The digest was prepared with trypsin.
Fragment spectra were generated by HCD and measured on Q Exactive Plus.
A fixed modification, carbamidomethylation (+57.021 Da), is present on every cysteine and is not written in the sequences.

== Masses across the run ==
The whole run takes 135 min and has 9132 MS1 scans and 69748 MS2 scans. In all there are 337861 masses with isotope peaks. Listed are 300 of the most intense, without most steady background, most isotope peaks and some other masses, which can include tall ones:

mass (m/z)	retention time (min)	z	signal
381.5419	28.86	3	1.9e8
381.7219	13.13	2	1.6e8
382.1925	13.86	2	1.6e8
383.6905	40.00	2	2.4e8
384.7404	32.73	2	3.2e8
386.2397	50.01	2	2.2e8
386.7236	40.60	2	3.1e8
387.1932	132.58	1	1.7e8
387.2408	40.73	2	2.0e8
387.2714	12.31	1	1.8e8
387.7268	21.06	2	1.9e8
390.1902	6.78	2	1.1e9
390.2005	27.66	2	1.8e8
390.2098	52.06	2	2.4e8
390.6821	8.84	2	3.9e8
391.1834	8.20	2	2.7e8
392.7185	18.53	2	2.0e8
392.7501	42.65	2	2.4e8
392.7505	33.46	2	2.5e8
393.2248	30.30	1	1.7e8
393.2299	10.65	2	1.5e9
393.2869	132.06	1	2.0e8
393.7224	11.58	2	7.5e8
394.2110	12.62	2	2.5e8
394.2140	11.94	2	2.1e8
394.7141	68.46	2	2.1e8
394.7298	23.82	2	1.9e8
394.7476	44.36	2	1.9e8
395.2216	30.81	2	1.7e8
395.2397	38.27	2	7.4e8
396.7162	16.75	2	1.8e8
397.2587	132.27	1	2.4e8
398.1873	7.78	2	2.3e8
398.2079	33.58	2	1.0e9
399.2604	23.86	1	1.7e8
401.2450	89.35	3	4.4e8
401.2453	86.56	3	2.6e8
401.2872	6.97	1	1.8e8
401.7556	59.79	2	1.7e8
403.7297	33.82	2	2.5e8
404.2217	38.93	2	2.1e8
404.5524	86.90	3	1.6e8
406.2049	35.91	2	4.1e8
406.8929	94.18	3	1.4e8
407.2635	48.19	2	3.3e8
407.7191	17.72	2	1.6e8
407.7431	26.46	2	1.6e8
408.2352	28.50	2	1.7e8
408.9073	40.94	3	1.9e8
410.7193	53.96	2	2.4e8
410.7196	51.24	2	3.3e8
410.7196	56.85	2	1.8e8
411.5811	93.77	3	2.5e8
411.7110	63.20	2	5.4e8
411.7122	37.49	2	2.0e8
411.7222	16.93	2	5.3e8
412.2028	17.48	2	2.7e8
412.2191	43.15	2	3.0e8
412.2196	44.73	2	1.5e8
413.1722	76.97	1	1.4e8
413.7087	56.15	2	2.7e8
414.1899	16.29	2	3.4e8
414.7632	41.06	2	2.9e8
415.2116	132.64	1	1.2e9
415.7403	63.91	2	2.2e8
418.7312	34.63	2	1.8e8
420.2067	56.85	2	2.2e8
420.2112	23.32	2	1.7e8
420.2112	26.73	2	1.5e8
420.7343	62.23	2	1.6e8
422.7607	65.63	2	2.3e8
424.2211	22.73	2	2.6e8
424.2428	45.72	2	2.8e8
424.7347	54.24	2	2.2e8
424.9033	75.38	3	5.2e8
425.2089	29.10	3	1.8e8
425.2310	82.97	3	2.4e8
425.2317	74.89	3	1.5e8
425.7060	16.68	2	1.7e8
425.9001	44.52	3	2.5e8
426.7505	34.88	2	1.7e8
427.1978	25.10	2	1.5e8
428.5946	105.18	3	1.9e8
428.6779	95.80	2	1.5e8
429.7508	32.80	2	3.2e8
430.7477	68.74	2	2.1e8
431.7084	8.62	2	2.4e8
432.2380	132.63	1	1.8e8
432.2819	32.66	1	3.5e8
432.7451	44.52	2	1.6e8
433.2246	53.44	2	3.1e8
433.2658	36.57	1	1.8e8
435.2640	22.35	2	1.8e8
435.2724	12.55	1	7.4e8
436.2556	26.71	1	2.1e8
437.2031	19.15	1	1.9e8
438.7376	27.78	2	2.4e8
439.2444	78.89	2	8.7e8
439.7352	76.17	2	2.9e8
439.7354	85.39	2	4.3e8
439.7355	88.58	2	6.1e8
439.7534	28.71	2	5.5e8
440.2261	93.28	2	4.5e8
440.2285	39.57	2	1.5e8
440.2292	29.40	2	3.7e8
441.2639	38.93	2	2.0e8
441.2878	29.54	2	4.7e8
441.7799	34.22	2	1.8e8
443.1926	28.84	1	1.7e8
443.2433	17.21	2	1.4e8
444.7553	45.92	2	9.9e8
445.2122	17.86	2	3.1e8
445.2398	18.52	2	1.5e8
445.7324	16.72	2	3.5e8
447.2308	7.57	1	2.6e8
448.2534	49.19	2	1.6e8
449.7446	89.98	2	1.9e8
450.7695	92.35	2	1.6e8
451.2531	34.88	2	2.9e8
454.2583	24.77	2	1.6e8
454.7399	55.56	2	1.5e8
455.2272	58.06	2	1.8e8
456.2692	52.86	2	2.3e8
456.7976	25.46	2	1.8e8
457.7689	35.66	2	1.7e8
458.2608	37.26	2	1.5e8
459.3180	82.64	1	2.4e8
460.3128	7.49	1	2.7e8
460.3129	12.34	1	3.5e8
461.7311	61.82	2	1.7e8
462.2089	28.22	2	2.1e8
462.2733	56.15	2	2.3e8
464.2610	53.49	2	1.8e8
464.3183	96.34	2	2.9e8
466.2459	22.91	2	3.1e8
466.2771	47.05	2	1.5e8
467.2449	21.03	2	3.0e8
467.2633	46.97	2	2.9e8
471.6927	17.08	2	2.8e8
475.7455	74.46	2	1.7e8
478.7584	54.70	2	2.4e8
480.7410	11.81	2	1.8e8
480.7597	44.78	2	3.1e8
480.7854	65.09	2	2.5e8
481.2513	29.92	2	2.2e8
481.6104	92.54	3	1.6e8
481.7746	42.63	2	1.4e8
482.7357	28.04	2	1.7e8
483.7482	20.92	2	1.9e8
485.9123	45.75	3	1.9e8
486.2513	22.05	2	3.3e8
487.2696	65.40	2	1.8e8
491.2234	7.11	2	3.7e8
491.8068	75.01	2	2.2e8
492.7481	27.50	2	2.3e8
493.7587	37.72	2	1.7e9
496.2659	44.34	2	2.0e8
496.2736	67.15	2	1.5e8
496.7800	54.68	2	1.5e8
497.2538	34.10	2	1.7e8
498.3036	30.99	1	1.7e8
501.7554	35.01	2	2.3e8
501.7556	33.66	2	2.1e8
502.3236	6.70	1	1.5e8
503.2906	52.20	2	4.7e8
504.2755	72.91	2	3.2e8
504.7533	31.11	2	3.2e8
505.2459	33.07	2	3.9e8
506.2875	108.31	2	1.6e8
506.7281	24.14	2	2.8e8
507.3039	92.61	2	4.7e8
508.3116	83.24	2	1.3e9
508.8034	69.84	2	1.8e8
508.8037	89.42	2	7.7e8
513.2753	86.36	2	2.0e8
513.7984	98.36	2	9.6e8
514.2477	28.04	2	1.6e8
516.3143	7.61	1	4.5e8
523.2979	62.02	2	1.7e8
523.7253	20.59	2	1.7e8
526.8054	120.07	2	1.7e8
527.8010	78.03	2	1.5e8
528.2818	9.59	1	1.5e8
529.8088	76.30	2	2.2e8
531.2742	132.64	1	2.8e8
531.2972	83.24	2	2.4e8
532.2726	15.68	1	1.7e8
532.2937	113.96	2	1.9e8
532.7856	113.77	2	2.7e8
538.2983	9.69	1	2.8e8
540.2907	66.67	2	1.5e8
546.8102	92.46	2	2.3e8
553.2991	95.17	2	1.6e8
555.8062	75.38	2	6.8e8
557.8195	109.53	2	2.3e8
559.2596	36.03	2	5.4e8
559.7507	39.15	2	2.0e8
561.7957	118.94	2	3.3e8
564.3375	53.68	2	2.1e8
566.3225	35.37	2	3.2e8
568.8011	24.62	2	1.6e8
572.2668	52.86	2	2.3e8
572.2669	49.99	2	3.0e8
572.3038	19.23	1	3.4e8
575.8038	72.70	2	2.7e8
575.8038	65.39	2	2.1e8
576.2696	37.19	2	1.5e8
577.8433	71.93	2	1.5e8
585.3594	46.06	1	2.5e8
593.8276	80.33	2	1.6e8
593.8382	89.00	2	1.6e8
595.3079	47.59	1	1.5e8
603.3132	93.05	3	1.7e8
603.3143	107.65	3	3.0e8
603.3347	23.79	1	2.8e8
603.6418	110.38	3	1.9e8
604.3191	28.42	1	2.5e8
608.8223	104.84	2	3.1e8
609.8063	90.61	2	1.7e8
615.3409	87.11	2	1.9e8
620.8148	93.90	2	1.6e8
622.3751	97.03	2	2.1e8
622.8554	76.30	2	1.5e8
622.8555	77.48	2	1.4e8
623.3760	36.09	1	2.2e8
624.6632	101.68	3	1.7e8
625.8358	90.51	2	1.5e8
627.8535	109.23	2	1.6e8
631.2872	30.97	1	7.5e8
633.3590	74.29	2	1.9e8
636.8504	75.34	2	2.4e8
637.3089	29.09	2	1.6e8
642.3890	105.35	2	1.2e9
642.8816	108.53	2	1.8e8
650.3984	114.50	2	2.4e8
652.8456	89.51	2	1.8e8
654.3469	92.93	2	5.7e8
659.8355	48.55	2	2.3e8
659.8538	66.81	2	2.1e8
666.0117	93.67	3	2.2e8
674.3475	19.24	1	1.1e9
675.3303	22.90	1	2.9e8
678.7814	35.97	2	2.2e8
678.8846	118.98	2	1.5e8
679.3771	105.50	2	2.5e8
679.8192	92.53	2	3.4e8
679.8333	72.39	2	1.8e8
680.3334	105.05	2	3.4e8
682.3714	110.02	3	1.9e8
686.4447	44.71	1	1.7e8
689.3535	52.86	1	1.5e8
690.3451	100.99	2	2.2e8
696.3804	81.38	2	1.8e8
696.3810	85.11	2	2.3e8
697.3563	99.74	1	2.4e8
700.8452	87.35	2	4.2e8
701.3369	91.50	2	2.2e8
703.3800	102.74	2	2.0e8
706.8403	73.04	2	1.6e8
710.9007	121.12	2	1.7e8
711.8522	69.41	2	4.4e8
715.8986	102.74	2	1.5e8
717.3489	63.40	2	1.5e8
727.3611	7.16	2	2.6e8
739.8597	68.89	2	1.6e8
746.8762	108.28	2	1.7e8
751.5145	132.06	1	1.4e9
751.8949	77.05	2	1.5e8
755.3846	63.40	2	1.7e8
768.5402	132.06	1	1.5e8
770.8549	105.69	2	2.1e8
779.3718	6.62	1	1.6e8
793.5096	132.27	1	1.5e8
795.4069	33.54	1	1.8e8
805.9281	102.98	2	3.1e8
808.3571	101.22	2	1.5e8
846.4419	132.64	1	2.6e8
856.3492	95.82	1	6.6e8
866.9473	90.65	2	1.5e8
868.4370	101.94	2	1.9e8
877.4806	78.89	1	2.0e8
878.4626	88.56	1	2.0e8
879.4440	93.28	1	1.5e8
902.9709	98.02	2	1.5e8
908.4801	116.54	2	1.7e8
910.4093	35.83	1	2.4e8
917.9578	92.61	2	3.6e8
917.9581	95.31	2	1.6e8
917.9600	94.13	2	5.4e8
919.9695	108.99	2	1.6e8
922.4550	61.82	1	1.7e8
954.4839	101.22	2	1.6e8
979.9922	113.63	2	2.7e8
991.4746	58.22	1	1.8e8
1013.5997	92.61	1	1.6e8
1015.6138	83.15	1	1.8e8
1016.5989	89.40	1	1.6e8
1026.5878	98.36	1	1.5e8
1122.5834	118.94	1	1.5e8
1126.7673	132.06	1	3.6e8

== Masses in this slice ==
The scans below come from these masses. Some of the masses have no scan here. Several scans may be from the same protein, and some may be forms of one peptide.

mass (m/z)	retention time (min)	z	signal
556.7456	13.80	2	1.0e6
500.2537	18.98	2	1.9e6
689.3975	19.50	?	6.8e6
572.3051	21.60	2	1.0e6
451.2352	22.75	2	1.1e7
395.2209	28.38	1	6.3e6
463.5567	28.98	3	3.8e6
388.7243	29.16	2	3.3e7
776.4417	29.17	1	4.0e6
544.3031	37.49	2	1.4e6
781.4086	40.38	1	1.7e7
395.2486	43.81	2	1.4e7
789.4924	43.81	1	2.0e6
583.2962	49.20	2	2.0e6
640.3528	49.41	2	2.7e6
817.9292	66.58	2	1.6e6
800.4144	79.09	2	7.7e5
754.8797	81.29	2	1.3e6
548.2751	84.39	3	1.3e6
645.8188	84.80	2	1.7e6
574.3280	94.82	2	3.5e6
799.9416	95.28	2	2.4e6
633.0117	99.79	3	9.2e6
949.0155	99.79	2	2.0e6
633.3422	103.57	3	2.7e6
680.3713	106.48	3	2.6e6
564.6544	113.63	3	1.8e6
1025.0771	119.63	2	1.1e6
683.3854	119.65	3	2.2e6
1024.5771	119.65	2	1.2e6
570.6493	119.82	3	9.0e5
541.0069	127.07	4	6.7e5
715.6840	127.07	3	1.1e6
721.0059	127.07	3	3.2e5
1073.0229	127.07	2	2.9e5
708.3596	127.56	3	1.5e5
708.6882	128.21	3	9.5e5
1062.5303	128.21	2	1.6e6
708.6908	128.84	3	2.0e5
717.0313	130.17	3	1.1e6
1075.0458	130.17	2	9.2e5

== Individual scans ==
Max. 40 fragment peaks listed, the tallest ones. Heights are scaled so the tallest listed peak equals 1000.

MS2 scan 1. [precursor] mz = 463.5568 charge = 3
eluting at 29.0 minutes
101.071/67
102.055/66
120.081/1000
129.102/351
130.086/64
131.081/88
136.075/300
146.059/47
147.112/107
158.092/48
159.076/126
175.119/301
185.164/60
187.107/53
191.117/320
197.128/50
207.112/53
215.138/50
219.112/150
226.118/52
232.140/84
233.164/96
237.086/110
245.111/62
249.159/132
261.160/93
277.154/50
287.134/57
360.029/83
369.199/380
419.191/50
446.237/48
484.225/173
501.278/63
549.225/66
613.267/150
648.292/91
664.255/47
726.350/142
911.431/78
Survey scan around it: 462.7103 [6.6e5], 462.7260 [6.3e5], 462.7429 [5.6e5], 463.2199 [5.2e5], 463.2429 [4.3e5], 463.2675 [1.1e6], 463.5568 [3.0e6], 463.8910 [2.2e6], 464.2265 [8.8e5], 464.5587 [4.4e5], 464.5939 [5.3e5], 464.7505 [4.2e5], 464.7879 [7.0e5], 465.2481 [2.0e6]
Annotated peaks: 120.08 (immonium F); 369.20 (y3); 191.12 (a2); 175.12 (y1); 484.23 (y4); 219.11 (b2); 613.27 (y5); 726.35 (y6); 159.08 (internal-AS); 131.08 (internal-AS-CO); 232.14 (y2); 911.43 (y8); 101.07 (immonium Q); 102.06 (immonium E); 287.13 (internal-TGQ); 419.19 (y7-NH3++); 158.09 (y1-NH3)
Matches:
1. FASATGQLEDHGR (99%)

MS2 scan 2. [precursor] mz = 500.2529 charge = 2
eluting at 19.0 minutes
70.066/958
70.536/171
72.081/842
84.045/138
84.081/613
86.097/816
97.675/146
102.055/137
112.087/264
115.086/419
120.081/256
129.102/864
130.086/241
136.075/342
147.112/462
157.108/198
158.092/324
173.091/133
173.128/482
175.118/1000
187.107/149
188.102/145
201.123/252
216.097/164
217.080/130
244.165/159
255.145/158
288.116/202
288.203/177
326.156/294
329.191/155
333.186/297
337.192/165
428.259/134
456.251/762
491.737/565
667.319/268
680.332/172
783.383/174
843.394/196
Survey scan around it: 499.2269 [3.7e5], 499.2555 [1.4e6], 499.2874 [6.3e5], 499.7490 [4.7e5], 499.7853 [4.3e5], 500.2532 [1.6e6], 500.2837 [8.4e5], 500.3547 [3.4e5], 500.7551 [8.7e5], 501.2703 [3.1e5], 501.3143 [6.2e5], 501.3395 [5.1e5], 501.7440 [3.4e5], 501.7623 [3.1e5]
Annotated peaks: 175.12 (y1); 491.74 (precursor-NH3++); 136.08 (immonium Y); 158.09 (y1-NH3); 333.19 (y3); 667.32 (b5); 112.09 (immonium R-NH3); 120.08 (immonium F); 288.12 (internal-EAS); 157.11 (y1-H2O); 843.39 (y7); 680.33 (y6); 84.05 (immonium E-H2O); 102.06 (immonium E)
Matches:
1. RYFAEASR (98%)

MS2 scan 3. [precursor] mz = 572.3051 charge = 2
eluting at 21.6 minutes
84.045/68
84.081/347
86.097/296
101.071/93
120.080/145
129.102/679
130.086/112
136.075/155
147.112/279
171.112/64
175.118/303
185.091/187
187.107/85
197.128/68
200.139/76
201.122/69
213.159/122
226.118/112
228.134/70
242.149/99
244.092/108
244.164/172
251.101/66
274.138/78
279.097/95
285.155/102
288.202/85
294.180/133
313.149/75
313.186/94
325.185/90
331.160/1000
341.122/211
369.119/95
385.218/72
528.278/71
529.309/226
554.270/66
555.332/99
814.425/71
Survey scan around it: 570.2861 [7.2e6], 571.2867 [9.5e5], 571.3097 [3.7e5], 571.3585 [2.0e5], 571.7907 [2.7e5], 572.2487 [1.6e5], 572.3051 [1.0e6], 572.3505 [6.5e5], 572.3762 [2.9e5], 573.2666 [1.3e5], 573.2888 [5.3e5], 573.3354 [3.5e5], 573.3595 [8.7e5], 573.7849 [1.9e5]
Annotated peaks: 129.10 (y1-H2O); 84.08 (immonium K-NH3); 86.10 (immonium L/I); 147.11 (y1); 244.16 (y2); 130.09 (y1-NH3); 285.16 (y6-NH3++); 814.43 (y8); 84.05 (immonium E-H2O)
Matches:
1. EAKDLVDGAPK with an M+1 precursor (50%)
2. EAKDIVDGAPK with an M+1 precursor (15%)
The I/L forms fit the peaks equally well.

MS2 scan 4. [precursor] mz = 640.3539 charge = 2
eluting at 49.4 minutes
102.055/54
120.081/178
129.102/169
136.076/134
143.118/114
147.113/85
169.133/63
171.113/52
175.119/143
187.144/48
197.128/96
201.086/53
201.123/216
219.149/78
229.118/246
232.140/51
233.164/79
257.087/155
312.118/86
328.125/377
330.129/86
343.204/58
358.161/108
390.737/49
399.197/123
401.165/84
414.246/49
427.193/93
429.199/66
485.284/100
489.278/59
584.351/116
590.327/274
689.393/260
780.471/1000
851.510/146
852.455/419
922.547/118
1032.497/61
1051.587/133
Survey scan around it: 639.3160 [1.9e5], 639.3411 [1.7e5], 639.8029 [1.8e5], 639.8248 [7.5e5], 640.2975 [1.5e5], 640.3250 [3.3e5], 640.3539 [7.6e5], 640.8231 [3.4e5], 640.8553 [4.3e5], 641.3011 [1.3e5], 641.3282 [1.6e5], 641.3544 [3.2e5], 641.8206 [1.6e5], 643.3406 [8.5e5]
Annotated peaks: 780.47 (y8); 229.12 (b2); 201.12 (a2); 851.51 (y9); 175.12 (y1); 1051.59 (y11); 922.55 (y10); 584.35 (y6); 143.12 (internal-VA-CO); 358.16 (b3); 485.28 (y5); 197.13 (internal-PV); 312.12 (internal-EEA-H2O); 330.13 (internal-EEA); 401.17 (internal-EEAA); 429.20 (b4); 169.13 (internal-PV-CO); 102.06 (immonium E); 201.09 (internal-EA); 171.11 (internal-VA); 414.25 (y4); 390.74 (y8++)
Matches:
1. VEEAAPVVAAPAR (99%)

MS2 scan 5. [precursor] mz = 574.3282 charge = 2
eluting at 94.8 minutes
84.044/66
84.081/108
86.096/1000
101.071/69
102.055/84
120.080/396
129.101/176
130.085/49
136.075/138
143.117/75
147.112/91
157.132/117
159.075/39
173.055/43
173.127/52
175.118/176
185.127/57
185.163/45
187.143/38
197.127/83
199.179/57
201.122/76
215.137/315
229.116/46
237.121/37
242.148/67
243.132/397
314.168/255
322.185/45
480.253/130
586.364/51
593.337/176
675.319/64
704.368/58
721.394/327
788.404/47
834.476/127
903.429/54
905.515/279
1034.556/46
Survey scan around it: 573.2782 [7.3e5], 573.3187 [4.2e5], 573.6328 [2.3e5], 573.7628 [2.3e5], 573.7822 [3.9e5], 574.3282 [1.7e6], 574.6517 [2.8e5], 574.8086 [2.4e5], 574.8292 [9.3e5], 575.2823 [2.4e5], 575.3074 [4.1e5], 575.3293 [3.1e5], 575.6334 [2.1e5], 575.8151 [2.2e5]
Annotated peaks: 86.10 (immonium L/I); 243.13 (b2); 120.08 (immonium F); 721.39 (y6); 215.14 (a2); 905.52 (y8); 314.17 (b3); 175.12 (y1); 593.34 (y5); 480.25 (y4); 834.48 (y7); 157.13 (internal-AI-CO); 102.06 (immonium E); 201.12 (internal-LS); 101.07 (immonium Q); 242.15 (internal-IQ); 84.04 (immonium E-H2O); 704.37 (y6-NH3); 185.13 (internal-AI); 173.13 (internal-LS-CO); 1034.56 (y9); 322.19 (y2); 159.08 (internal-SA)
Matches:
1. LEAIQLSAFR (99%)

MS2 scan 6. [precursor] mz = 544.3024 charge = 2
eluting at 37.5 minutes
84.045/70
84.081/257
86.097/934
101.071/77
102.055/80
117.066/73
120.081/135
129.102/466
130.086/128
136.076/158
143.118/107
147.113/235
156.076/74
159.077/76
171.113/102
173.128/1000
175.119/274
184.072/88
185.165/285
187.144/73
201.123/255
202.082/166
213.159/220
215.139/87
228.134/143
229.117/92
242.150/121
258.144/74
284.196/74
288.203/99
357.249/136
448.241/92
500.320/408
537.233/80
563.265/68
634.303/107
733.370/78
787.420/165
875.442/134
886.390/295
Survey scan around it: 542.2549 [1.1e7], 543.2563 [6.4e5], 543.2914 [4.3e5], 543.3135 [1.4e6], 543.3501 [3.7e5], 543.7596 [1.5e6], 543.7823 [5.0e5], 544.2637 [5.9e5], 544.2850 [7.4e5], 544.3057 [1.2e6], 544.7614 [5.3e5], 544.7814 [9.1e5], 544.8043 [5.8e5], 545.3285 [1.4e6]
Annotated peaks: 86.10 (immonium L/I); 129.10 (y1-H2O); 185.17 (a2); 84.08 (immonium K-NH3); 147.11 (y1); 213.16 (b2); 875.44 (y9); 130.09 (y1-NH3); 242.15 (internal-AAV); 634.30 (y6); 448.24 (y4); 102.06 (immonium E); 733.37 (y7); 284.20 (b3); 84.05 (immonium E-H2O); 563.27 (y5)
Matches:
1. VLAAVADAETK (99%)

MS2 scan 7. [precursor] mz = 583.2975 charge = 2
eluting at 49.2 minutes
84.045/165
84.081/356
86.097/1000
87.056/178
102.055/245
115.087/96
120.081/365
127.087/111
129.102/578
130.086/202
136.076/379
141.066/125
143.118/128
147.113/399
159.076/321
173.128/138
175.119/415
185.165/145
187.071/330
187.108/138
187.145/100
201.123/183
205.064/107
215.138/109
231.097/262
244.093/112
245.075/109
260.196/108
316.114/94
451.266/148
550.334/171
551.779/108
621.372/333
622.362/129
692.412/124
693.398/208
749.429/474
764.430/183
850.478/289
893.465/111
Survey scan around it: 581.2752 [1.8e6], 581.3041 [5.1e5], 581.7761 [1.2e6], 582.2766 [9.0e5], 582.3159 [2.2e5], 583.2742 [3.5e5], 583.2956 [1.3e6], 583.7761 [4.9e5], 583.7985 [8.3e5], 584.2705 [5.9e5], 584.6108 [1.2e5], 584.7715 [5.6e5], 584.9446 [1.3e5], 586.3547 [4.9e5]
Annotated peaks: 86.10 (immonium L/I); 129.10 (y1-H2O); 147.11 (y1); 120.08 (immonium F); 84.08 (immonium K-NH3); 159.08 (b2); 102.06 (immonium E); 693.40 (y6); 130.09 (y1-NH3); 764.43 (y7); 87.06 (immonium N); 84.05 (immonium E-H2O); 141.07 (b2-H2O); 893.47 (y8); 260.20 (y2)
Matches:
1. TGNEAANFTIK (99%)

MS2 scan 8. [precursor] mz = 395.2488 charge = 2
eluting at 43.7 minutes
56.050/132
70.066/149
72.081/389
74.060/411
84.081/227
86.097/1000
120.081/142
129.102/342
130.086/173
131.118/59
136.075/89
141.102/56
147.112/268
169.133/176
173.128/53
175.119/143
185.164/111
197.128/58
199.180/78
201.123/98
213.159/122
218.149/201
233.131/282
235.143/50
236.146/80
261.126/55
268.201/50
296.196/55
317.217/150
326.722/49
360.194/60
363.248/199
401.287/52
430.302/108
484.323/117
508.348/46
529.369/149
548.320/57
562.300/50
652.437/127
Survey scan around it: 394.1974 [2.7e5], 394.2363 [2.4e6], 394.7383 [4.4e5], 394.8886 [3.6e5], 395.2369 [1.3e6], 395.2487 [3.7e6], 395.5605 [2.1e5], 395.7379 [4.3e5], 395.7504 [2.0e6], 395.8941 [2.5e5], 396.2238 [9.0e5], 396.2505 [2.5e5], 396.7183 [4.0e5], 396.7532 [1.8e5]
Annotated peaks: 86.10 (immonium L/I); 72.08 (immonium V); 129.10 (y1-H2O); 233.13 (a2); 147.11 (y1); 84.08 (immonium K-NH3); 218.15 (y2); 363.25 (precursor-CH4SO++); 130.09 (y1-NH3); 317.22 (y3); 529.37 (y5); 213.16 (internal-IV); 185.16 (internal-IV-CO); 430.30 (y4); 201.12 (y2-NH3); 360.19 (b3); 197.13 (b2-CH4SO); 296.20 (b3-CH4SO); 261.13 (b2); 508.35 (b5-CH4SO)
Matches:
1. M[+15.9949]IVIVAK (99%)

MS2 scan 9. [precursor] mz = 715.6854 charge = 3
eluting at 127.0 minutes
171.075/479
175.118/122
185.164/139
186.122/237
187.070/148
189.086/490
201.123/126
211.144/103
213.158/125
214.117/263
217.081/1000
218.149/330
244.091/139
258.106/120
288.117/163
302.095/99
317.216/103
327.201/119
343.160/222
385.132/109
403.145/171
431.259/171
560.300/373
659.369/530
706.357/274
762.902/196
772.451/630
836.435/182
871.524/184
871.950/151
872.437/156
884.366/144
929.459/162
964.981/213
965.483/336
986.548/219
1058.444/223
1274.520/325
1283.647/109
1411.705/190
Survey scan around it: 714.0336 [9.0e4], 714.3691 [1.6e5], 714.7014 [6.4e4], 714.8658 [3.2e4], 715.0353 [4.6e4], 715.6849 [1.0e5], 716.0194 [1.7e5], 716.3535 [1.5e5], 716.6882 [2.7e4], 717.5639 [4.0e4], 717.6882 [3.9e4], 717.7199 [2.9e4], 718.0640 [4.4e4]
Annotated peaks: 217.08 (b2); 772.45 (y7); 659.37 (y6); 189.09 (a2); 560.30 (y5); 965.48 (y18++ M+1); 218.15 (y2); 1274.52 (b12); 706.36 (y13++); 214.12 (internal-NV); 186.12 (internal-NV-CO); 343.16 (internal-VEN); 964.98 (y18++); 762.90 (y14++); 1411.71 (y13); 871.52 (y8); 836.44 (y15++); 403.15 (b4); 431.26 (y4); 288.12 (b3); 929.46 (y17++); 871.95 (y16++); 187.07 (internal-DA); 185.16 (internal-VL-CO); 244.09 (internal-EN); 201.12 (y2-NH3); 213.16 (internal-VL); 258.11 (internal-ADA); 1283.65 (y11); 385.13 (b4-H2O); 317.22 (y3); 302.10 (internal-DAD)
Matches:
1. TDADAFLGAFQDVLVENVAK with a sodium ion in place of a proton (+21.982 Da); the site is not settled (90%)

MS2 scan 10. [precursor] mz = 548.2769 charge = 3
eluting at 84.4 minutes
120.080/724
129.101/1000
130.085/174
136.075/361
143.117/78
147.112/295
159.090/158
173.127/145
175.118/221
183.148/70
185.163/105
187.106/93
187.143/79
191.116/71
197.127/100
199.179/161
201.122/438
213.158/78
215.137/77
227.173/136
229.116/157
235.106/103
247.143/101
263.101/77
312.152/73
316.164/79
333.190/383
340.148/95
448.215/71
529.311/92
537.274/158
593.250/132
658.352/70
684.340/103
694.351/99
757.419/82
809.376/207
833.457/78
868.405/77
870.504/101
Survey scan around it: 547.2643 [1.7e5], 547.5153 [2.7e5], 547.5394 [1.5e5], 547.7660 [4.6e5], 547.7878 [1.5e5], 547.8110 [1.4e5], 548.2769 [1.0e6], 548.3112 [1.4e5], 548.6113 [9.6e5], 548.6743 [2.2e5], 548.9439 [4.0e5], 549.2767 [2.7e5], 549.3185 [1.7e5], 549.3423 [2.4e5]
Annotated peaks: 129.10 (y1-H2O); 120.08 (immonium F); 333.19 (y2); 136.08 (immonium Y); 147.11 (y1); 809.38 (y6); 130.09 (y1-NH3); 159.09 (immonium W); 593.25 (b5); 694.35 (y5); 316.16 (y2-NH3); 448.22 (y3)
Matches:
1. KYEGDIKDFVDWK (99%)

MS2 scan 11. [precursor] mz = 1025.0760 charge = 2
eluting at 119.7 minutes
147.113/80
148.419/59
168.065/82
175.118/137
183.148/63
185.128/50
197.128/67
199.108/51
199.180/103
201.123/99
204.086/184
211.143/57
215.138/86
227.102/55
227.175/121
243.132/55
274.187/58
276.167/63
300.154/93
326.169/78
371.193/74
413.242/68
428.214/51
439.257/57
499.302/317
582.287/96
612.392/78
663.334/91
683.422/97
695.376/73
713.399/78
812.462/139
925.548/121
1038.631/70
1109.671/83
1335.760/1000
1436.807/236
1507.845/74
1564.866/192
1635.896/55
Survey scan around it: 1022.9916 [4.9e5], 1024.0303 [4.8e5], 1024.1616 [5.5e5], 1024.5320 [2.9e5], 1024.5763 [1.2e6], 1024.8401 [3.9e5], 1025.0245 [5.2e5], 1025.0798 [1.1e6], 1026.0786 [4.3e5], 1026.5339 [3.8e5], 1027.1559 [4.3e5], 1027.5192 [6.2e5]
Annotated peaks: 1335.76 (y12); 499.30 (y4); 1436.81 (y13); 1564.87 (y15); 812.46 (y7); 175.12 (y1); 227.18 (b2); 925.55 (y8); 199.18 (a2); 683.42 (y6); 300.15 (internal-LAD); 215.14 (internal-IE-CO); 1109.67 (y10); 371.19 (internal-LADA); 1507.85 (y14); 695.38 (b8-H2O); 1038.63 (y9); 413.24 (b4); 183.15 (internal-LP-CO); 274.19 (y2); 211.14 (internal-LP); 243.13 (internal-IE); 1635.90 (y16); 227.10 (internal-PE); 199.11 (internal-TP); 185.13 (internal-LA)
Matches:
1. ILADAGATPEALIEALPQVR with an M+1 precursor (99%)

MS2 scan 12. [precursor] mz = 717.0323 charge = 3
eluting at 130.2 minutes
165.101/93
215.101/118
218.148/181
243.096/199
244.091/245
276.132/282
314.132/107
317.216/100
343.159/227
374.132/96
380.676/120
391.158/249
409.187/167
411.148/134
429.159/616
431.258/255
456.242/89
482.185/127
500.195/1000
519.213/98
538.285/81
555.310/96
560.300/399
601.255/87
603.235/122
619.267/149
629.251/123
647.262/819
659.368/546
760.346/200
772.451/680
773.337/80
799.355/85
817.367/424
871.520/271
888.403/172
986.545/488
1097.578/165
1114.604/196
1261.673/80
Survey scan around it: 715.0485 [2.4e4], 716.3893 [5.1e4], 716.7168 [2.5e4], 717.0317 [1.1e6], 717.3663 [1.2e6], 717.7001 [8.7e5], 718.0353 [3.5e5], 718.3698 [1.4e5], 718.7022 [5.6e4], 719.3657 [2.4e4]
Relative to scan 9, the neutral mass is about 4.04 Da heavier. The peaks in common include scan 9's y2, y3, y4, y5, y6, y7 and y8.
Annotated peaks: 500.20 (b5); 647.26 (b6); 772.45 (y7); 429.16 (b4); 659.37 (y6); 986.55 (y9); 817.37 (b8); 560.30 (y5); 276.13 (internal-FQ); 871.52 (y8); 431.26 (y4); 391.16 (internal-FQD); 244.09 (internal-QD); 343.16 (internal-QDV); 760.35 (b7); 243.10 (b2); 1114.60 (y10); 218.15 (y2); 888.40 (b9); 1097.58 (y10-NH3); 619.27 (a6); 411.15 (b4-H2O); 482.19 (b5-H2O); 629.25 (b6-H2O); 215.10 (a2); 314.13 (b3); 317.22 (y3); 456.24 (internal-QDVL); 799.36 (b8-H2O); 1261.67 (y11)
Matches:
1. [+26.0157]-TDADAFLGAFQDVLVENVAK (90%)

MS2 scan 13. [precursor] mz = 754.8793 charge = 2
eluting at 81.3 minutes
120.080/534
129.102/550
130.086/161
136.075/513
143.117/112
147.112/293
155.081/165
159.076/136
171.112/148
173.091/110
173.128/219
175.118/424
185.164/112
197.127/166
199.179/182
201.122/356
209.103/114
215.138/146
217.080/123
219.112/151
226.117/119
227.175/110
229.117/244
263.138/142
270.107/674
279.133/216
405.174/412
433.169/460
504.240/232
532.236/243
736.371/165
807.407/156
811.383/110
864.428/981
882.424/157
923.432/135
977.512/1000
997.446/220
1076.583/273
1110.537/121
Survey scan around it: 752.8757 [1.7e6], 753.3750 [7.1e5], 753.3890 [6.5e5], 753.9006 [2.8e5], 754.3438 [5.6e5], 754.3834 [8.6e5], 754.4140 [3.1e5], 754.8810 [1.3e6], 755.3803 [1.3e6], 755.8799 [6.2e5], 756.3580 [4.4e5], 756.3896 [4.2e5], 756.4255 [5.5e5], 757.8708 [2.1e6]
Annotated peaks: 977.51 (y10); 864.43 (y9); 270.11 (b3); 120.08 (immonium F); 136.08 (immonium Y); 433.17 (b4); 175.12 (y1); 405.17 (a4); 1076.58 (y11); 532.24 (b5); 504.24 (a5); 155.08 (b2); 736.37 (y7); 807.41 (y8); 171.11 (internal-LG); 263.14 (internal-YV); 143.12 (internal-LG-CO)
Matches:
1. PGDYVLGANAAGFTR (99%)

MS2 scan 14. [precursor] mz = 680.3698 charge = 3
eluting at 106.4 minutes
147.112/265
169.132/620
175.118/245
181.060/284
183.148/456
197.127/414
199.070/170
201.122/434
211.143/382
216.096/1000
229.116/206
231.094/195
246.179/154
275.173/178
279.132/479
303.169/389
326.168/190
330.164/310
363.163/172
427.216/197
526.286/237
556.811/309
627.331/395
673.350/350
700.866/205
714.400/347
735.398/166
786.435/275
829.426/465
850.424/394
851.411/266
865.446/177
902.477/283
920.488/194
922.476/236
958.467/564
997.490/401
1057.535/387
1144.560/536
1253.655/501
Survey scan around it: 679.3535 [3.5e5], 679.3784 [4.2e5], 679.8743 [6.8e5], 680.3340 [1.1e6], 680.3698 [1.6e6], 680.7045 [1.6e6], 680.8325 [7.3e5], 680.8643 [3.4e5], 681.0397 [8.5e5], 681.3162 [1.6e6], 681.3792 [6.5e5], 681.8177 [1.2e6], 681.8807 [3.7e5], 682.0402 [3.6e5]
Annotated peaks: 958.47 (y8); 1253.66 (y11); 829.43 (y7); 183.15 (a2); 201.12 (y2-NH3); 627.33 (y11++); 1057.54 (y9); 211.14 (b2); 673.35 (internal-PVTEVF); 714.40 (y6); 330.16 (internal-VTE); 902.48 (b16-H2O++); 786.44 (b7); 147.11 (y1); 526.29 (internal-PVTEV); 700.87 (y12++); 427.22 (internal-PVTE); 865.45 (y15++)
Matches:
1. IPVTEVFPVVEDGRWPAK (99%)

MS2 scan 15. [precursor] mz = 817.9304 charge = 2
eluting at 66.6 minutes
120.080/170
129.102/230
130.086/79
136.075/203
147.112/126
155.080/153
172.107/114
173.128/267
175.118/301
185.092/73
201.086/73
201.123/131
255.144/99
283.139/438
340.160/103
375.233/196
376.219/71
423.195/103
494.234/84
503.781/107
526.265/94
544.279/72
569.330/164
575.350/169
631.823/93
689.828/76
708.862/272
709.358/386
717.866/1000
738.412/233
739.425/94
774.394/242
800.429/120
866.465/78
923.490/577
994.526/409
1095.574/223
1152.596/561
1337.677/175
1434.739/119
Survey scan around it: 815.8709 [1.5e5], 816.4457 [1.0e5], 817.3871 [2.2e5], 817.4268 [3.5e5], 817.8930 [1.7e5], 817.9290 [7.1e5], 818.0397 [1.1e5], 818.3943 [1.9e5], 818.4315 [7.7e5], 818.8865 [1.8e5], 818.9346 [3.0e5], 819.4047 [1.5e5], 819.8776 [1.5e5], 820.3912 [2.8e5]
Annotated peaks: 717.87 (y14++); 923.49 (y8); 1152.60 (y11); 283.14 (internal-PGQ); 994.53 (y9); 709.36 (y14-NH3++); 175.12 (y1); 708.86 (y14-H2O++); 173.13 (a2); 738.41 (y6); 1095.57 (y10); 136.08 (immonium Y); 375.23 (y3); 1337.68 (y13); 575.35 (y5); 155.08 (internal-PG); 201.12 (b2); 1434.74 (y14); 340.16 (internal-PGQG); 631.82 (y12-H2O++); 866.47 (y7)
Matches:
1. SLPGQGTAGQYTVTVR (99%)

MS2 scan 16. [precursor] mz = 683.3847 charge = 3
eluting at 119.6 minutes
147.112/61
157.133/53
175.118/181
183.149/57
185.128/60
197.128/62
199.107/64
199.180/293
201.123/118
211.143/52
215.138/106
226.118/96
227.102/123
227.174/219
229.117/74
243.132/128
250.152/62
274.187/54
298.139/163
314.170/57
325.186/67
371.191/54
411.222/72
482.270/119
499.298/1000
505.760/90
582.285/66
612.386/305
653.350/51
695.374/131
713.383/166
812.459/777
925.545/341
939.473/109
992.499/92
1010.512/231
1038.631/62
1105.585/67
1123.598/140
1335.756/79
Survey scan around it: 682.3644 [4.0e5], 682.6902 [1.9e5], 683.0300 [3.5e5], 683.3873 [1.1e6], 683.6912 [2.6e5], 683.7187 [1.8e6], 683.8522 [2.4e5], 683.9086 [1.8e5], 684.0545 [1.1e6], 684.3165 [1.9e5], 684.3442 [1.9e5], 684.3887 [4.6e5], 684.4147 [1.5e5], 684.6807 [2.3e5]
Annotated peaks: 499.30 (y4); 812.46 (y7); 925.55 (y8); 612.39 (y5); 199.18 (a2); 1010.51 (b11); 227.17 (b2); 175.12 (y1); 713.38 (b8); 298.14 (internal-PEA); 1123.60 (b12); 695.37 (b8-H2O); 243.13 (internal-IE); 227.10 (internal-PE); 482.27 (y4-NH3); 939.47 (b10); 215.14 (internal-IE-CO); 226.12 (internal-PQ); 992.50 (b11-H2O); 1335.76 (y12); 411.22 (internal-PEAL); 325.19 (internal-PQV); 1105.59 (b12-H2O); 199.11 (internal-TP); 250.15 (y4++); 1038.63 (y9); 185.13 (internal-LA); 314.17 (internal-EAL); 183.15 (internal-LP-CO); 274.19 (y2); 371.19 (internal-LADA); 157.13 (internal-LA-CO); 211.14 (internal-LP); 653.35 (internal-PEALIE)
Matches:
1. ILADAGATPEALIEALPQVR (99%)

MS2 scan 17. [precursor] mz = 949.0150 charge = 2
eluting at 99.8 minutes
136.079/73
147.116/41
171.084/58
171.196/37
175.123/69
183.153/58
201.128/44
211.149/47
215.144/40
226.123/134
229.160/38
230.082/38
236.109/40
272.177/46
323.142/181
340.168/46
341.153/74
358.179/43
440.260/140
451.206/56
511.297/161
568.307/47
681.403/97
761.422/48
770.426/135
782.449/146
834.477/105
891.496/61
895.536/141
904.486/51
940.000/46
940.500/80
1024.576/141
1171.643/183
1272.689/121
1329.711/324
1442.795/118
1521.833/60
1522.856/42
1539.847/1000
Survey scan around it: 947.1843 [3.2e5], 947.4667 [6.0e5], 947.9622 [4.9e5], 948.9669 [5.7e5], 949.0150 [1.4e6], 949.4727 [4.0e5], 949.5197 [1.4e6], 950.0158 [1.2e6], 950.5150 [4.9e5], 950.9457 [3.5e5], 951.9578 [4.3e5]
Annotated peaks: 1539.85 (y15); 1329.71 (y13); 1171.64 (y11); 511.30 (y5); 782.45 (y8); 1024.58 (y10); 895.54 (y9); 440.26 (y4); 770.43 (y15++); 1272.69 (y12); 1442.80 (y14); 834.48 (y16++); 681.40 (y7); 940.50 (precursor-NH3++); 891.50 (y17++); 1521.83 (y15-H2O); 761.42 (y15-H2O++); 568.31 (b5); 940.00 (precursor-H2O++)
Matches:
1. DNKPLGTFELTGIAPAPR (99%)

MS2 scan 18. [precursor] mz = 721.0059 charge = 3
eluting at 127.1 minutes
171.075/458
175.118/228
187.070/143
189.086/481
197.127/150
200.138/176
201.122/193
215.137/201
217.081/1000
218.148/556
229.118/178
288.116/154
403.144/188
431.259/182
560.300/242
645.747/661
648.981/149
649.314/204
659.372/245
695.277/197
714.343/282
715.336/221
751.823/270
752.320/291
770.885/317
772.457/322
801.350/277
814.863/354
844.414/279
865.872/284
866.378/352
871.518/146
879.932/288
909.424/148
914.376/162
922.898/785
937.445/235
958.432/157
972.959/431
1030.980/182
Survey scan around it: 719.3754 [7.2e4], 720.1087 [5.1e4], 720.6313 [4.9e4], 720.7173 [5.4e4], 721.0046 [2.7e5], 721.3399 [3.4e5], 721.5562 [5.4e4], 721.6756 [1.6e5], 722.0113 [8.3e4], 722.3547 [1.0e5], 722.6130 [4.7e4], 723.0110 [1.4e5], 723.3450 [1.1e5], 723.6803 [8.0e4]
Against scan 12, this peptide measures about 11.92 Da heavier. The peaks in common include that scan's y2, y4, y5, y6, y7 and y8.
Annotated peaks: 217.08 (b2); 218.15 (y2); 189.09 (a2); 972.96 (y18++); 772.46 (y7); 770.89 (y14++); 879.93 (y16++); 714.34 (y13++); 844.41 (y15++); 659.37 (y6); 560.30 (y5); 937.45 (y17++); 715.34 (precursor-NH3+++); 649.31 (y18+++ M+1); 201.12 (y2-NH3); 403.14 (b4); 431.26 (y4); 229.12 (internal-VE); 200.14 (y2-H2O); 288.12 (b3); 648.98 (y18+++); 871.52 (y8); 187.07 (internal-DA)
Matches:
1. TDADAFLGAFQDVLVENVAK with a calcium ion in place of two protons (+37.947 Da) (unlocalised) (90%)

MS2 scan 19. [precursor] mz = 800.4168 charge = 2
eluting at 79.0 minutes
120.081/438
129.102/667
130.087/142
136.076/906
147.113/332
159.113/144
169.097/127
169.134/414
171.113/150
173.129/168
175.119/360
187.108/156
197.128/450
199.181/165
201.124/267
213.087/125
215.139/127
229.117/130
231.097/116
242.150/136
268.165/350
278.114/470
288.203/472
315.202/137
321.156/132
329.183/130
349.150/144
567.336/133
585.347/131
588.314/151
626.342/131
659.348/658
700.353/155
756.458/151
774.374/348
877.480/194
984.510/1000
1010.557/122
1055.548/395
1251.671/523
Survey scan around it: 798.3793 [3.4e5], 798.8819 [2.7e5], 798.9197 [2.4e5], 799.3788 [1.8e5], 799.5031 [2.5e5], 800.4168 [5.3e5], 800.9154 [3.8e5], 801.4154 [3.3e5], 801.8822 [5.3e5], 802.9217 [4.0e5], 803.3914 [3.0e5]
Annotated peaks: 984.51 (y9); 136.08 (immonium Y); 659.35 (y6); 1251.67 (y12); 288.20 (y2); 278.11 (b3); 197.13 (internal-PV); 169.13 (internal-PV-CO); 1055.55 (y10); 175.12 (y1); 268.17 (internal-APV); 774.37 (y7); 201.12 (internal-ID-CO); 588.31 (y5); 171.11 (internal-VA); 349.15 (b4); 321.16 (a4); 626.34 (y12++); 229.12 (internal-ID); 169.10 (internal-AP)
Matches:
1. GGYAPVAPIDAGQDLR (90%)

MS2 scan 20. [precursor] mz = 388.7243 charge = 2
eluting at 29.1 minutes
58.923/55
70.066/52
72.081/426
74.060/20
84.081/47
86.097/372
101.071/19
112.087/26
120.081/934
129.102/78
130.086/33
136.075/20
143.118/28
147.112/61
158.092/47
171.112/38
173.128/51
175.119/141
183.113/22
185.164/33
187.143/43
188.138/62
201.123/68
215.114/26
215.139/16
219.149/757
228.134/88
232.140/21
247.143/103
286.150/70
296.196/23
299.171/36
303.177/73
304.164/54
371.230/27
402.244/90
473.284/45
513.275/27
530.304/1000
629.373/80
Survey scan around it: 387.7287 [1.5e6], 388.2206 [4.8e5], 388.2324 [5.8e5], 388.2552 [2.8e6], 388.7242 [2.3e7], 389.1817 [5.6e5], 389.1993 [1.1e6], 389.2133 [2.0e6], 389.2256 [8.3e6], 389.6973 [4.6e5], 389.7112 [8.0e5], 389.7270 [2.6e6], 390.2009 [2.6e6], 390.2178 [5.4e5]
Annotated peaks: 530.30 (y6); 120.08 (immonium F); 219.15 (a2); 72.08 (immonium V); 175.12 (y1); 247.14 (b2); 402.24 (y4); 228.13 (internal-VGA); 629.37 (y7); 303.18 (y3); 304.16 (b3); 158.09 (y1-NH3); 473.28 (y5); 171.11 (internal-AV); 299.17 (internal-GAVA); 143.12 (internal-AV-CO); 513.28 (y6-NH3); 215.11 (y2-NH3); 112.09 (immonium R-NH3); 232.14 (y2)
Matches:
1. FVGAVAGR (99%)

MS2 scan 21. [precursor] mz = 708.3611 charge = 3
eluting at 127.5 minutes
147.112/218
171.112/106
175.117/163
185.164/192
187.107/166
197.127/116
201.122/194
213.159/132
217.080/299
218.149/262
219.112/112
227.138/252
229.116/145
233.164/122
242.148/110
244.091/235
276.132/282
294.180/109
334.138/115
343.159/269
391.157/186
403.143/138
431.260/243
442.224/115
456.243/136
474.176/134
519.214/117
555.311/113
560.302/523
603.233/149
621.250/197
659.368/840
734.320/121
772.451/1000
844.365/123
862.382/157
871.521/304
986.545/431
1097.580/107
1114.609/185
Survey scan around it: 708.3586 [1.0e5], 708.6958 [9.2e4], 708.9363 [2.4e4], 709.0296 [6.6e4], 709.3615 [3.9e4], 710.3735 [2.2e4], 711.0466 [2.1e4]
Compared with scan 9, the neutral mass is about 21.97 Da lighter. The peaks in common include scan 9's b2, b4, y2, y4, y5, y6, y7 and y8.
Annotated peaks: 772.45 (y7); 659.37 (y6); 560.30 (y5); 986.55 (y9); 871.52 (y8); 217.08 (b2); 276.13 (internal-FQ); 343.16 (internal-QDV); 218.15 (y2); 431.26 (y4); 244.09 (internal-QD); 147.11 (y1); 621.25 (b6); 201.12 (y2-NH3); 185.16 (internal-VL-CO); 391.16 (internal-FQD); 1114.61 (y10); 862.38 (b9); 603.23 (b6-H2O); 229.12 (internal-VE); 403.14 (b4); 456.24 (internal-QDVL); 474.18 (b5); 213.16 (internal-VL); 334.14 (internal-DAF); 442.22 (internal-VENV); 219.11 (internal-AF); 242.15 (internal-LGA); 1097.58 (y10-NH3); 171.11 (internal-LG)
Matches:
1. TDADAFLGAFQDVLVENVAK (99%)

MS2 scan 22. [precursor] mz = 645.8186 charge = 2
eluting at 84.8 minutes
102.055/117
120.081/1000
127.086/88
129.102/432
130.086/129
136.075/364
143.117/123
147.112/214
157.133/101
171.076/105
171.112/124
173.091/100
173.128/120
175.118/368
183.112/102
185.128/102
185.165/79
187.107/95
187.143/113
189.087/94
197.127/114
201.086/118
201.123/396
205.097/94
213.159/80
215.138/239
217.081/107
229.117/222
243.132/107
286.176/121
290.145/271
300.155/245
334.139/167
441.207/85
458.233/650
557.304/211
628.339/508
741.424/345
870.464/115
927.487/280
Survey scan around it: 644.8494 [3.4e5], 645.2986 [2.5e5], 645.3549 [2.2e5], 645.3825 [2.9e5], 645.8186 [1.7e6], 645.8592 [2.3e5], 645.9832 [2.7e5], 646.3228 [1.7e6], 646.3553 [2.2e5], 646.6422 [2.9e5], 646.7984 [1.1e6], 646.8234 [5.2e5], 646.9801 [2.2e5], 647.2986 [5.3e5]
Annotated peaks: 120.08 (immonium F); 458.23 (y4); 628.34 (y6); 175.12 (y1); 741.42 (y7); 927.49 (y9); 290.15 (y2); 300.16 (internal-GEI); 215.14 (internal-EI-CO); 557.30 (y5); 334.14 (internal-FGE); 171.11 (internal-AV); 143.12 (internal-AV-CO); 102.06 (immonium E); 870.46 (y8); 197.13 (internal-VP); 243.13 (internal-EI); 217.08 (b2); 185.13 (internal-IA); 157.13 (internal-IA-CO); 189.09 (a2); 205.10 (internal-FG); 441.21 (y4-NH3)
Matches:
1. DTFGEIAVPADR (99%)

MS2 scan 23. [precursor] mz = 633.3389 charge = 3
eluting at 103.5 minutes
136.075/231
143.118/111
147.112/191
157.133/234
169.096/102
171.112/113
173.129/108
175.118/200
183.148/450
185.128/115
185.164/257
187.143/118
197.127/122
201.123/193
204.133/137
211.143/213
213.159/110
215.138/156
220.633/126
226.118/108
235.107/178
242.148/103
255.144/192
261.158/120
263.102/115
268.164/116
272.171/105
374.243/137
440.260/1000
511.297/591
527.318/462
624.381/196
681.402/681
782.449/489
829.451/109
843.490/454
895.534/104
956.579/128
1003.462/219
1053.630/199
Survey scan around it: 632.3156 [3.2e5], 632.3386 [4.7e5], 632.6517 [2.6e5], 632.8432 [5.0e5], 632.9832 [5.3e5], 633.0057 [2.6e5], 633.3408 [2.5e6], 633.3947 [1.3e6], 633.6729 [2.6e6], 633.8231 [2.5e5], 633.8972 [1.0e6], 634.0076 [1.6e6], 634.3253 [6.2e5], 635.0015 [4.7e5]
Against scan 17, the neutral mass is about 0.98 Da heavier. The peaks in common include that scan's y4, y5, y7, y8 and y9.
Annotated peaks: 440.26 (y4); 681.40 (y7); 511.30 (y5); 782.45 (y8); 183.15 (internal-PL-CO); 157.13 (internal-IA-CO); 1003.46 (b9); 211.14 (internal-PL); 175.12 (y1); 624.38 (y6); 255.14 (y2-NH3); 215.14 (internal-LT); 220.63 (y4++); 197.13 (internal-LT-H2O); 187.14 (internal-LT-CO); 268.16 (internal-PLG); 185.13 (internal-IA); 171.11 (internal-LG); 143.12 (internal-LG-CO); 272.17 (y2); 895.53 (y9); 242.15 (internal-GIA); 169.10 (internal-AP)
Matches:
1. DN[+0.9840]KPLGTFELTGIAPAPR (80%)

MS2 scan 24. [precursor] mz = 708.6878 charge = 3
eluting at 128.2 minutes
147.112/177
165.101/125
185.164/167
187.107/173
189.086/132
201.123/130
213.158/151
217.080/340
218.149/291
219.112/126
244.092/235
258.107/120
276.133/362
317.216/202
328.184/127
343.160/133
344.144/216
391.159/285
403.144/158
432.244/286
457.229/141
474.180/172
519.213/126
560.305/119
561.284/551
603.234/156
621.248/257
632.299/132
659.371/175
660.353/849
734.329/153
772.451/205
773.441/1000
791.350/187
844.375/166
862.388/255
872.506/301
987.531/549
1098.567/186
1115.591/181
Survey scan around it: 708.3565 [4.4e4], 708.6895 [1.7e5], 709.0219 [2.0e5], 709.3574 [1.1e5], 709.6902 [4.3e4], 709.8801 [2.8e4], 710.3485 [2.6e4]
Relative to scan 21, the neutral mass is about 0.98 Da heavier. Shared peaks include scan 21's b2, b4, b5, b6, b9, y1 and y2. Shifted by that mass: that scan's y4 to 432.24, y5 to 561.28, y6 to 660.35, y7 to 773.44, y8 to 872.51.
Annotated peaks: 773.44 (y7); 660.35 (y6); 561.28 (y5); 987.53 (y9); 276.13 (internal-FQ); 217.08 (b2); 872.51 (y8); 218.15 (y2); 432.24 (y4); 391.16 (internal-FQD); 621.25 (b6); 862.39 (b9); 244.09 (internal-QD); 344.14 (internal-VEN[+0.9840]); 317.22 (y3); 791.35 (b8); 1098.57 (y10-NH3); 1115.59 (y10); 147.11 (y1); 474.18 (b5); 185.16 (internal-VL-CO); 844.38 (b9-H2O); 403.14 (b4); 603.23 (b6-H2O); 734.33 (b7); 213.16 (internal-VL); 457.23 (internal-LVEN[+0.9840]); 343.16 (internal-QDV); 189.09 (a2); 201.12 (y2-NH3); 328.18 (internal-DVL); 219.11 (internal-AF); 258.11 (internal-ADA)
Matches:
1. TDADAFLGAFQDVLVEN[+0.9840]VAK (99%)

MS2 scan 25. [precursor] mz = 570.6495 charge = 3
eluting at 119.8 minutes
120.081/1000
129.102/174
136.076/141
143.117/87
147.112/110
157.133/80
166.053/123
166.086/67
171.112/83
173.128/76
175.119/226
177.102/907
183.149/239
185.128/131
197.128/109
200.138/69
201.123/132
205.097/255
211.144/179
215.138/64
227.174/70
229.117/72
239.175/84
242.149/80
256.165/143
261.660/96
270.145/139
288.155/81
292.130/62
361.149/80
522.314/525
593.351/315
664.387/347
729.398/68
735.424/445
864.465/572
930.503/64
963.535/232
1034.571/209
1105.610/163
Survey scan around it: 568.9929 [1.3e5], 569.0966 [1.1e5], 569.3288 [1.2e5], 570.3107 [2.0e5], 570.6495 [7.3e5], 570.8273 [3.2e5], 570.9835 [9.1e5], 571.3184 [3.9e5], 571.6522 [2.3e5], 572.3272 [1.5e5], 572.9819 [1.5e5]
Annotated peaks: 120.08 (immonium F); 177.10 (a2); 864.47 (y8); 522.31 (y4); 735.42 (y7); 664.39 (y6); 593.35 (y5); 205.10 (b2); 183.15 (internal-PL-CO); 963.54 (y9); 175.12 (y1); 1034.57 (y10); 211.14 (internal-PL); 1105.61 (y11); 256.17 (internal-LAA); 270.15 (internal-SSI-H2O); 201.12 (internal-SI); 185.13 (internal-LA); 261.66 (y4++); 143.12 (internal-AV-CO); 171.11 (internal-AV); 288.16 (internal-SSI); 157.13 (internal-LA-CO); 242.15 (internal-AAV); 361.15 (b4-H2O); 173.13 (internal-SI-CO); 229.12 (internal-VE); 227.17 (internal-IL); 729.40 (b8-H2O); 292.13 (b3)
Matches:
1. GFSSILAAVEAAAPLHR (99%)

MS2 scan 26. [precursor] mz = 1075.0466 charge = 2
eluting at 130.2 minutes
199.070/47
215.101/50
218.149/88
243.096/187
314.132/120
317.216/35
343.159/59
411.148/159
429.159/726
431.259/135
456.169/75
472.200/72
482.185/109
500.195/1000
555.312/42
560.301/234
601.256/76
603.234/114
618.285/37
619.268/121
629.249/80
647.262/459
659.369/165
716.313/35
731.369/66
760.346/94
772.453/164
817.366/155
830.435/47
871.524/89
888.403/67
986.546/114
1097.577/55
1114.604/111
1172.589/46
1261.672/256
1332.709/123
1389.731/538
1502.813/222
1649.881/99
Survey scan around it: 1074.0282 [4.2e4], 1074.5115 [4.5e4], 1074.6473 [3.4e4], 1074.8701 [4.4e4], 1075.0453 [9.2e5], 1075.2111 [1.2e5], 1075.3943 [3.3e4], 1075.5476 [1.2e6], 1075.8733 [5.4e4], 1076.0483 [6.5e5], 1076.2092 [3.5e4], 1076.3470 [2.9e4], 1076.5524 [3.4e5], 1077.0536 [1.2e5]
The same neutral mass as scan 12, at another charge and at about the same time. Shared peaks include scan 12's y4, y5, y6, y7, y8, y9, y10 and y11.
Annotated peaks: 500.20 (b5); 429.16 (b4); 1389.73 (y13); 647.26 (b6); 1261.67 (y11); 560.30 (y5); 1502.81 (y14); 243.10 (b2); 659.37 (y6); 772.45 (y7); 411.15 (b4-H2O); 817.37 (b8); 431.26 (y4); 1332.71 (y12); 619.27 (a6); 314.13 (b3); 986.55 (y9); 1114.60 (y10); 482.19 (b5-H2O); 1649.88 (y15); 760.35 (b7); 871.52 (y8); 218.15 (y2); 629.25 (b6-H2O); 472.20 (a5); 888.40 (b9); 343.16 (internal-QDV); 1097.58 (y10-NH3); 215.10 (a2); 317.22 (y3)
Matches:
1. [+26.0157]-TDADAFLGAFQDVLVENVAK (85%)

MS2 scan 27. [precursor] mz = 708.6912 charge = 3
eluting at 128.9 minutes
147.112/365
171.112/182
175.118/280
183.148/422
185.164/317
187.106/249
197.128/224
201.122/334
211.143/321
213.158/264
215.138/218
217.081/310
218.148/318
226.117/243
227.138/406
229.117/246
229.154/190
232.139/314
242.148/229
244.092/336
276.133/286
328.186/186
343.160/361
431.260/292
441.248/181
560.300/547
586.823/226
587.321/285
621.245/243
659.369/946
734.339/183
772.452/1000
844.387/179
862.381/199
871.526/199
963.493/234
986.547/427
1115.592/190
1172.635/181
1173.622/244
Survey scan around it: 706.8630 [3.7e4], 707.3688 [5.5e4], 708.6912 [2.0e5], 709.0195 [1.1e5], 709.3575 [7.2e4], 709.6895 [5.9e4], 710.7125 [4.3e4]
Same precursor as scan 24. A modification may sit on another residue here, which would move the fragments between the two sites. The peaks in common include scan 24's b2, b6, b7, b9, y1, y2 and y10.
Annotated peaks: 772.45 (y7); 659.37 (y6); 560.30 (y5); 986.55 (y9); 147.11 (y1); 343.16 (internal-VEN); 244.09 (internal-EN); 201.12 (y2-NH3); 218.15 (y2); 185.16 (internal-VL-CO); 217.08 (b2); 431.26 (y4); 276.13 (internal-GAF); 213.16 (internal-VL); 229.12 (internal-VE); 621.25 (b6); 242.15 (internal-LGA); 862.38 (b9); 871.53 (y8); 1115.59 (y10); 328.19 (internal-DVL); 734.34 (b7); 171.11 (internal-LG); 844.39 (b9-H2O)
Matches:
1. TDADAFLGAFQ[+0.9840]DVLVENVAK (55%)
2. TDADAFLGAFQDVLVENVAK with an M+1 precursor (40%)
A deamidated peptide is hard to tell from a heavier isotope of the unmodified one.

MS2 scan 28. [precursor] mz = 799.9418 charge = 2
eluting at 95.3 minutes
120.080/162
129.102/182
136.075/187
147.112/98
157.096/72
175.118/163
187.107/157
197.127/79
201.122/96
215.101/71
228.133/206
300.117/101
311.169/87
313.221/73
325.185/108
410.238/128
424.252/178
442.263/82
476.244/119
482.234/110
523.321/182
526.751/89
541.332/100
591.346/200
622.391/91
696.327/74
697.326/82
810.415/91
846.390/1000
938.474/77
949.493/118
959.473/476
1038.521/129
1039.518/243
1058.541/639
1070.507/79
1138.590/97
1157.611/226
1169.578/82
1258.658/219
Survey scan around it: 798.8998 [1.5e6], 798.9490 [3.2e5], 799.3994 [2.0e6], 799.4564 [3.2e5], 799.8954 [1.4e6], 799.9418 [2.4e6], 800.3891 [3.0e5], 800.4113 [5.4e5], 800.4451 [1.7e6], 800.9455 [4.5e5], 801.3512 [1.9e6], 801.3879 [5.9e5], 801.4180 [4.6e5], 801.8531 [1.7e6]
Annotated peaks: 846.39 (y8); 1058.54 (y10); 959.47 (y9); 1157.61 (y11); 1258.66 (y12); 228.13 (b3); 129.10 (a2); 523.32 (b6-H2O); 424.25 (b5-H2O); 175.12 (y1); 476.24 (y4); 541.33 (b6); 201.12 (internal-TV); 622.39 (b7-H2O); 442.26 (b5); 157.10 (b2)
Matches:
1. VGALTVVLPSADEATR (99%)

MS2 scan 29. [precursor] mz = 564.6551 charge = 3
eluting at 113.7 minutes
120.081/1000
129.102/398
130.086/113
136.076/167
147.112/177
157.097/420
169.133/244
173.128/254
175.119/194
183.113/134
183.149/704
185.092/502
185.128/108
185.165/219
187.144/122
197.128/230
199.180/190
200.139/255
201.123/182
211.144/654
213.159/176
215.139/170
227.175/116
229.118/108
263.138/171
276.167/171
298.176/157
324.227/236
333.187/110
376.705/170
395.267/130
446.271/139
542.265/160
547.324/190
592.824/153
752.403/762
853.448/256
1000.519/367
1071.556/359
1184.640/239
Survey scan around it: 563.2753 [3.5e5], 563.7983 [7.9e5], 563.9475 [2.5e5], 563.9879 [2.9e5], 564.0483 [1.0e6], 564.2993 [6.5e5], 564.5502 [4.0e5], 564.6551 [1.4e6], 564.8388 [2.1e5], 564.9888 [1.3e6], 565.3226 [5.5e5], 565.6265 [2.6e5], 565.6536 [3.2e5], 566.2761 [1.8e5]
Annotated peaks: 120.08 (immonium F); 752.40 (y6); 183.15 (internal-PL-CO); 211.14 (internal-PL); 185.09 (b2); 157.10 (a2); 1000.52 (y8); 1071.56 (y9); 853.45 (y7); 1184.64 (y10); 324.23 (internal-LPL); 175.12 (y1); 199.18 (internal-LL-CO); 276.17 (y2); 376.71 (y6++); 542.27 (y4); 298.18 (b3); 592.82 (y10++); 395.27 (internal-PLLA); 227.18 (internal-LL); 185.13 (internal-LA)
Matches:
1. SPLPLLAFTPLHETR (99%)

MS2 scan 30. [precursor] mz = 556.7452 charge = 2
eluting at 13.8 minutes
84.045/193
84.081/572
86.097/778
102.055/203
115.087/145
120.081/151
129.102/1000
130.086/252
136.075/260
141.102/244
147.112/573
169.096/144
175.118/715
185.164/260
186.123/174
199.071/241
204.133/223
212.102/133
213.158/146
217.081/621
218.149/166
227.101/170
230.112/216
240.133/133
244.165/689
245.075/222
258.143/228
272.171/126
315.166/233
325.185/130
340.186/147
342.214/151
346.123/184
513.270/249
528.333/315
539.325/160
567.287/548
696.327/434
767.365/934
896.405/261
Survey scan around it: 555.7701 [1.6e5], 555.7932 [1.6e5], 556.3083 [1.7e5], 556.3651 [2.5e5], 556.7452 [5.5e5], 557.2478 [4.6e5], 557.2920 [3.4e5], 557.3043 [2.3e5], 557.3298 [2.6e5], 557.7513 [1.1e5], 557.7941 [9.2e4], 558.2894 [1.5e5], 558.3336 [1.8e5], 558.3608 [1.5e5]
Annotated peaks: 767.37 (y6); 175.12 (y1); 217.08 (b2); 567.29 (y4); 696.33 (y5); 896.41 (y7); 136.08 (immonium Y); 199.07 (b2-H2O); 102.06 (immonium E); 84.05 (immonium E-H2O); 346.12 (b3)
Matches:
1. TN[+0.9840]EAETQYR (99%)

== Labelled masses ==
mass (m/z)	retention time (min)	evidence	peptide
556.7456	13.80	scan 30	TN[+0.9840]EAETQYR
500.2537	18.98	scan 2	RYFAEASR
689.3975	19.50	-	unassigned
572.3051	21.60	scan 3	EAKDLVDGAPK with an M+1 precursor (uncertain)
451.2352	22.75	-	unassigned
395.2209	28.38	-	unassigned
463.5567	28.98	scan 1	FASATGQLEDHGR
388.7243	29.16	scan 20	FVGAVAGR
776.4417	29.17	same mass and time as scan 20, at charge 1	FVGAVAGR
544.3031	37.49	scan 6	VLAAVADAETK
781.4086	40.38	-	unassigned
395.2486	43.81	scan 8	M[+15.9949]IVIVAK
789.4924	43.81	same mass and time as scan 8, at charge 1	M[+15.9949]IVIVAK
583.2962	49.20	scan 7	TGNEAANFTIK
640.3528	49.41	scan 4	VEEAAPVVAAPAR
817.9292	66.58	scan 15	SLPGQGTAGQYTVTVR
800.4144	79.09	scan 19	GGYAPVAPIDAGQDLR
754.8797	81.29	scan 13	PGDYVLGANAAGFTR
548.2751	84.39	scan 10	KYEGDIKDFVDWK
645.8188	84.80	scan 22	DTFGEIAVPADR
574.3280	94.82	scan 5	LEAIQLSAFR
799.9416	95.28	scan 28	VGALTVVLPSADEATR
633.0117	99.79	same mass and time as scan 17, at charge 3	DNKPLGTFELTGIAPAPR
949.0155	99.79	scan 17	DNKPLGTFELTGIAPAPR
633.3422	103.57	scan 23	DN[+0.9840]KPLGTFELTGIAPAPR (uncertain)
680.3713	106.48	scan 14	IPVTEVFPVVEDGRWPAK
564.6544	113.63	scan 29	SPLPLLAFTPLHETR
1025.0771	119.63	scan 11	ILADAGATPEALIEALPQVR with an M+1 precursor
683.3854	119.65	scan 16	ILADAGATPEALIEALPQVR
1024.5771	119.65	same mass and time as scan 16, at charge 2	ILADAGATPEALIEALPQVR
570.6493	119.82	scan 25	GFSSILAAVEAAAPLHR
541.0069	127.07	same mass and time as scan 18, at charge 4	TDADAFLGAFQDVLVENVAK + a calcium ion in place of two protons (+37.947 Da) (site open)
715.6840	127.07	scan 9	TDADAFLGAFQDVLVENVAK + a sodium ion in place of a proton (+21.982 Da) (site open)
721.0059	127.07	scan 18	TDADAFLGAFQDVLVENVAK, carrying a calcium ion in place of two protons (+37.947 Da) at an undetermined site
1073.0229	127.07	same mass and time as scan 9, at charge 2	TDADAFLGAFQDVLVENVAK, carrying a sodium ion in place of a proton (+21.982 Da) at an undetermined site
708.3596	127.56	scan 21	TDADAFLGAFQDVLVENVAK
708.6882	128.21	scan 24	TDADAFLGAFQDVLVEN[+0.9840]VAK
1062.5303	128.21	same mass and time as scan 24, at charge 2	TDADAFLGAFQDVLVEN[+0.9840]VAK
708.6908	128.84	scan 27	TDADAFLGAFQ[+0.9840]DVLVENVAK (uncertain)
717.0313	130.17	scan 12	[+26.0157]-TDADAFLGAFQDVLVENVAK
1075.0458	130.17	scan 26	[+26.0157]-TDADAFLGAFQDVLVENVAK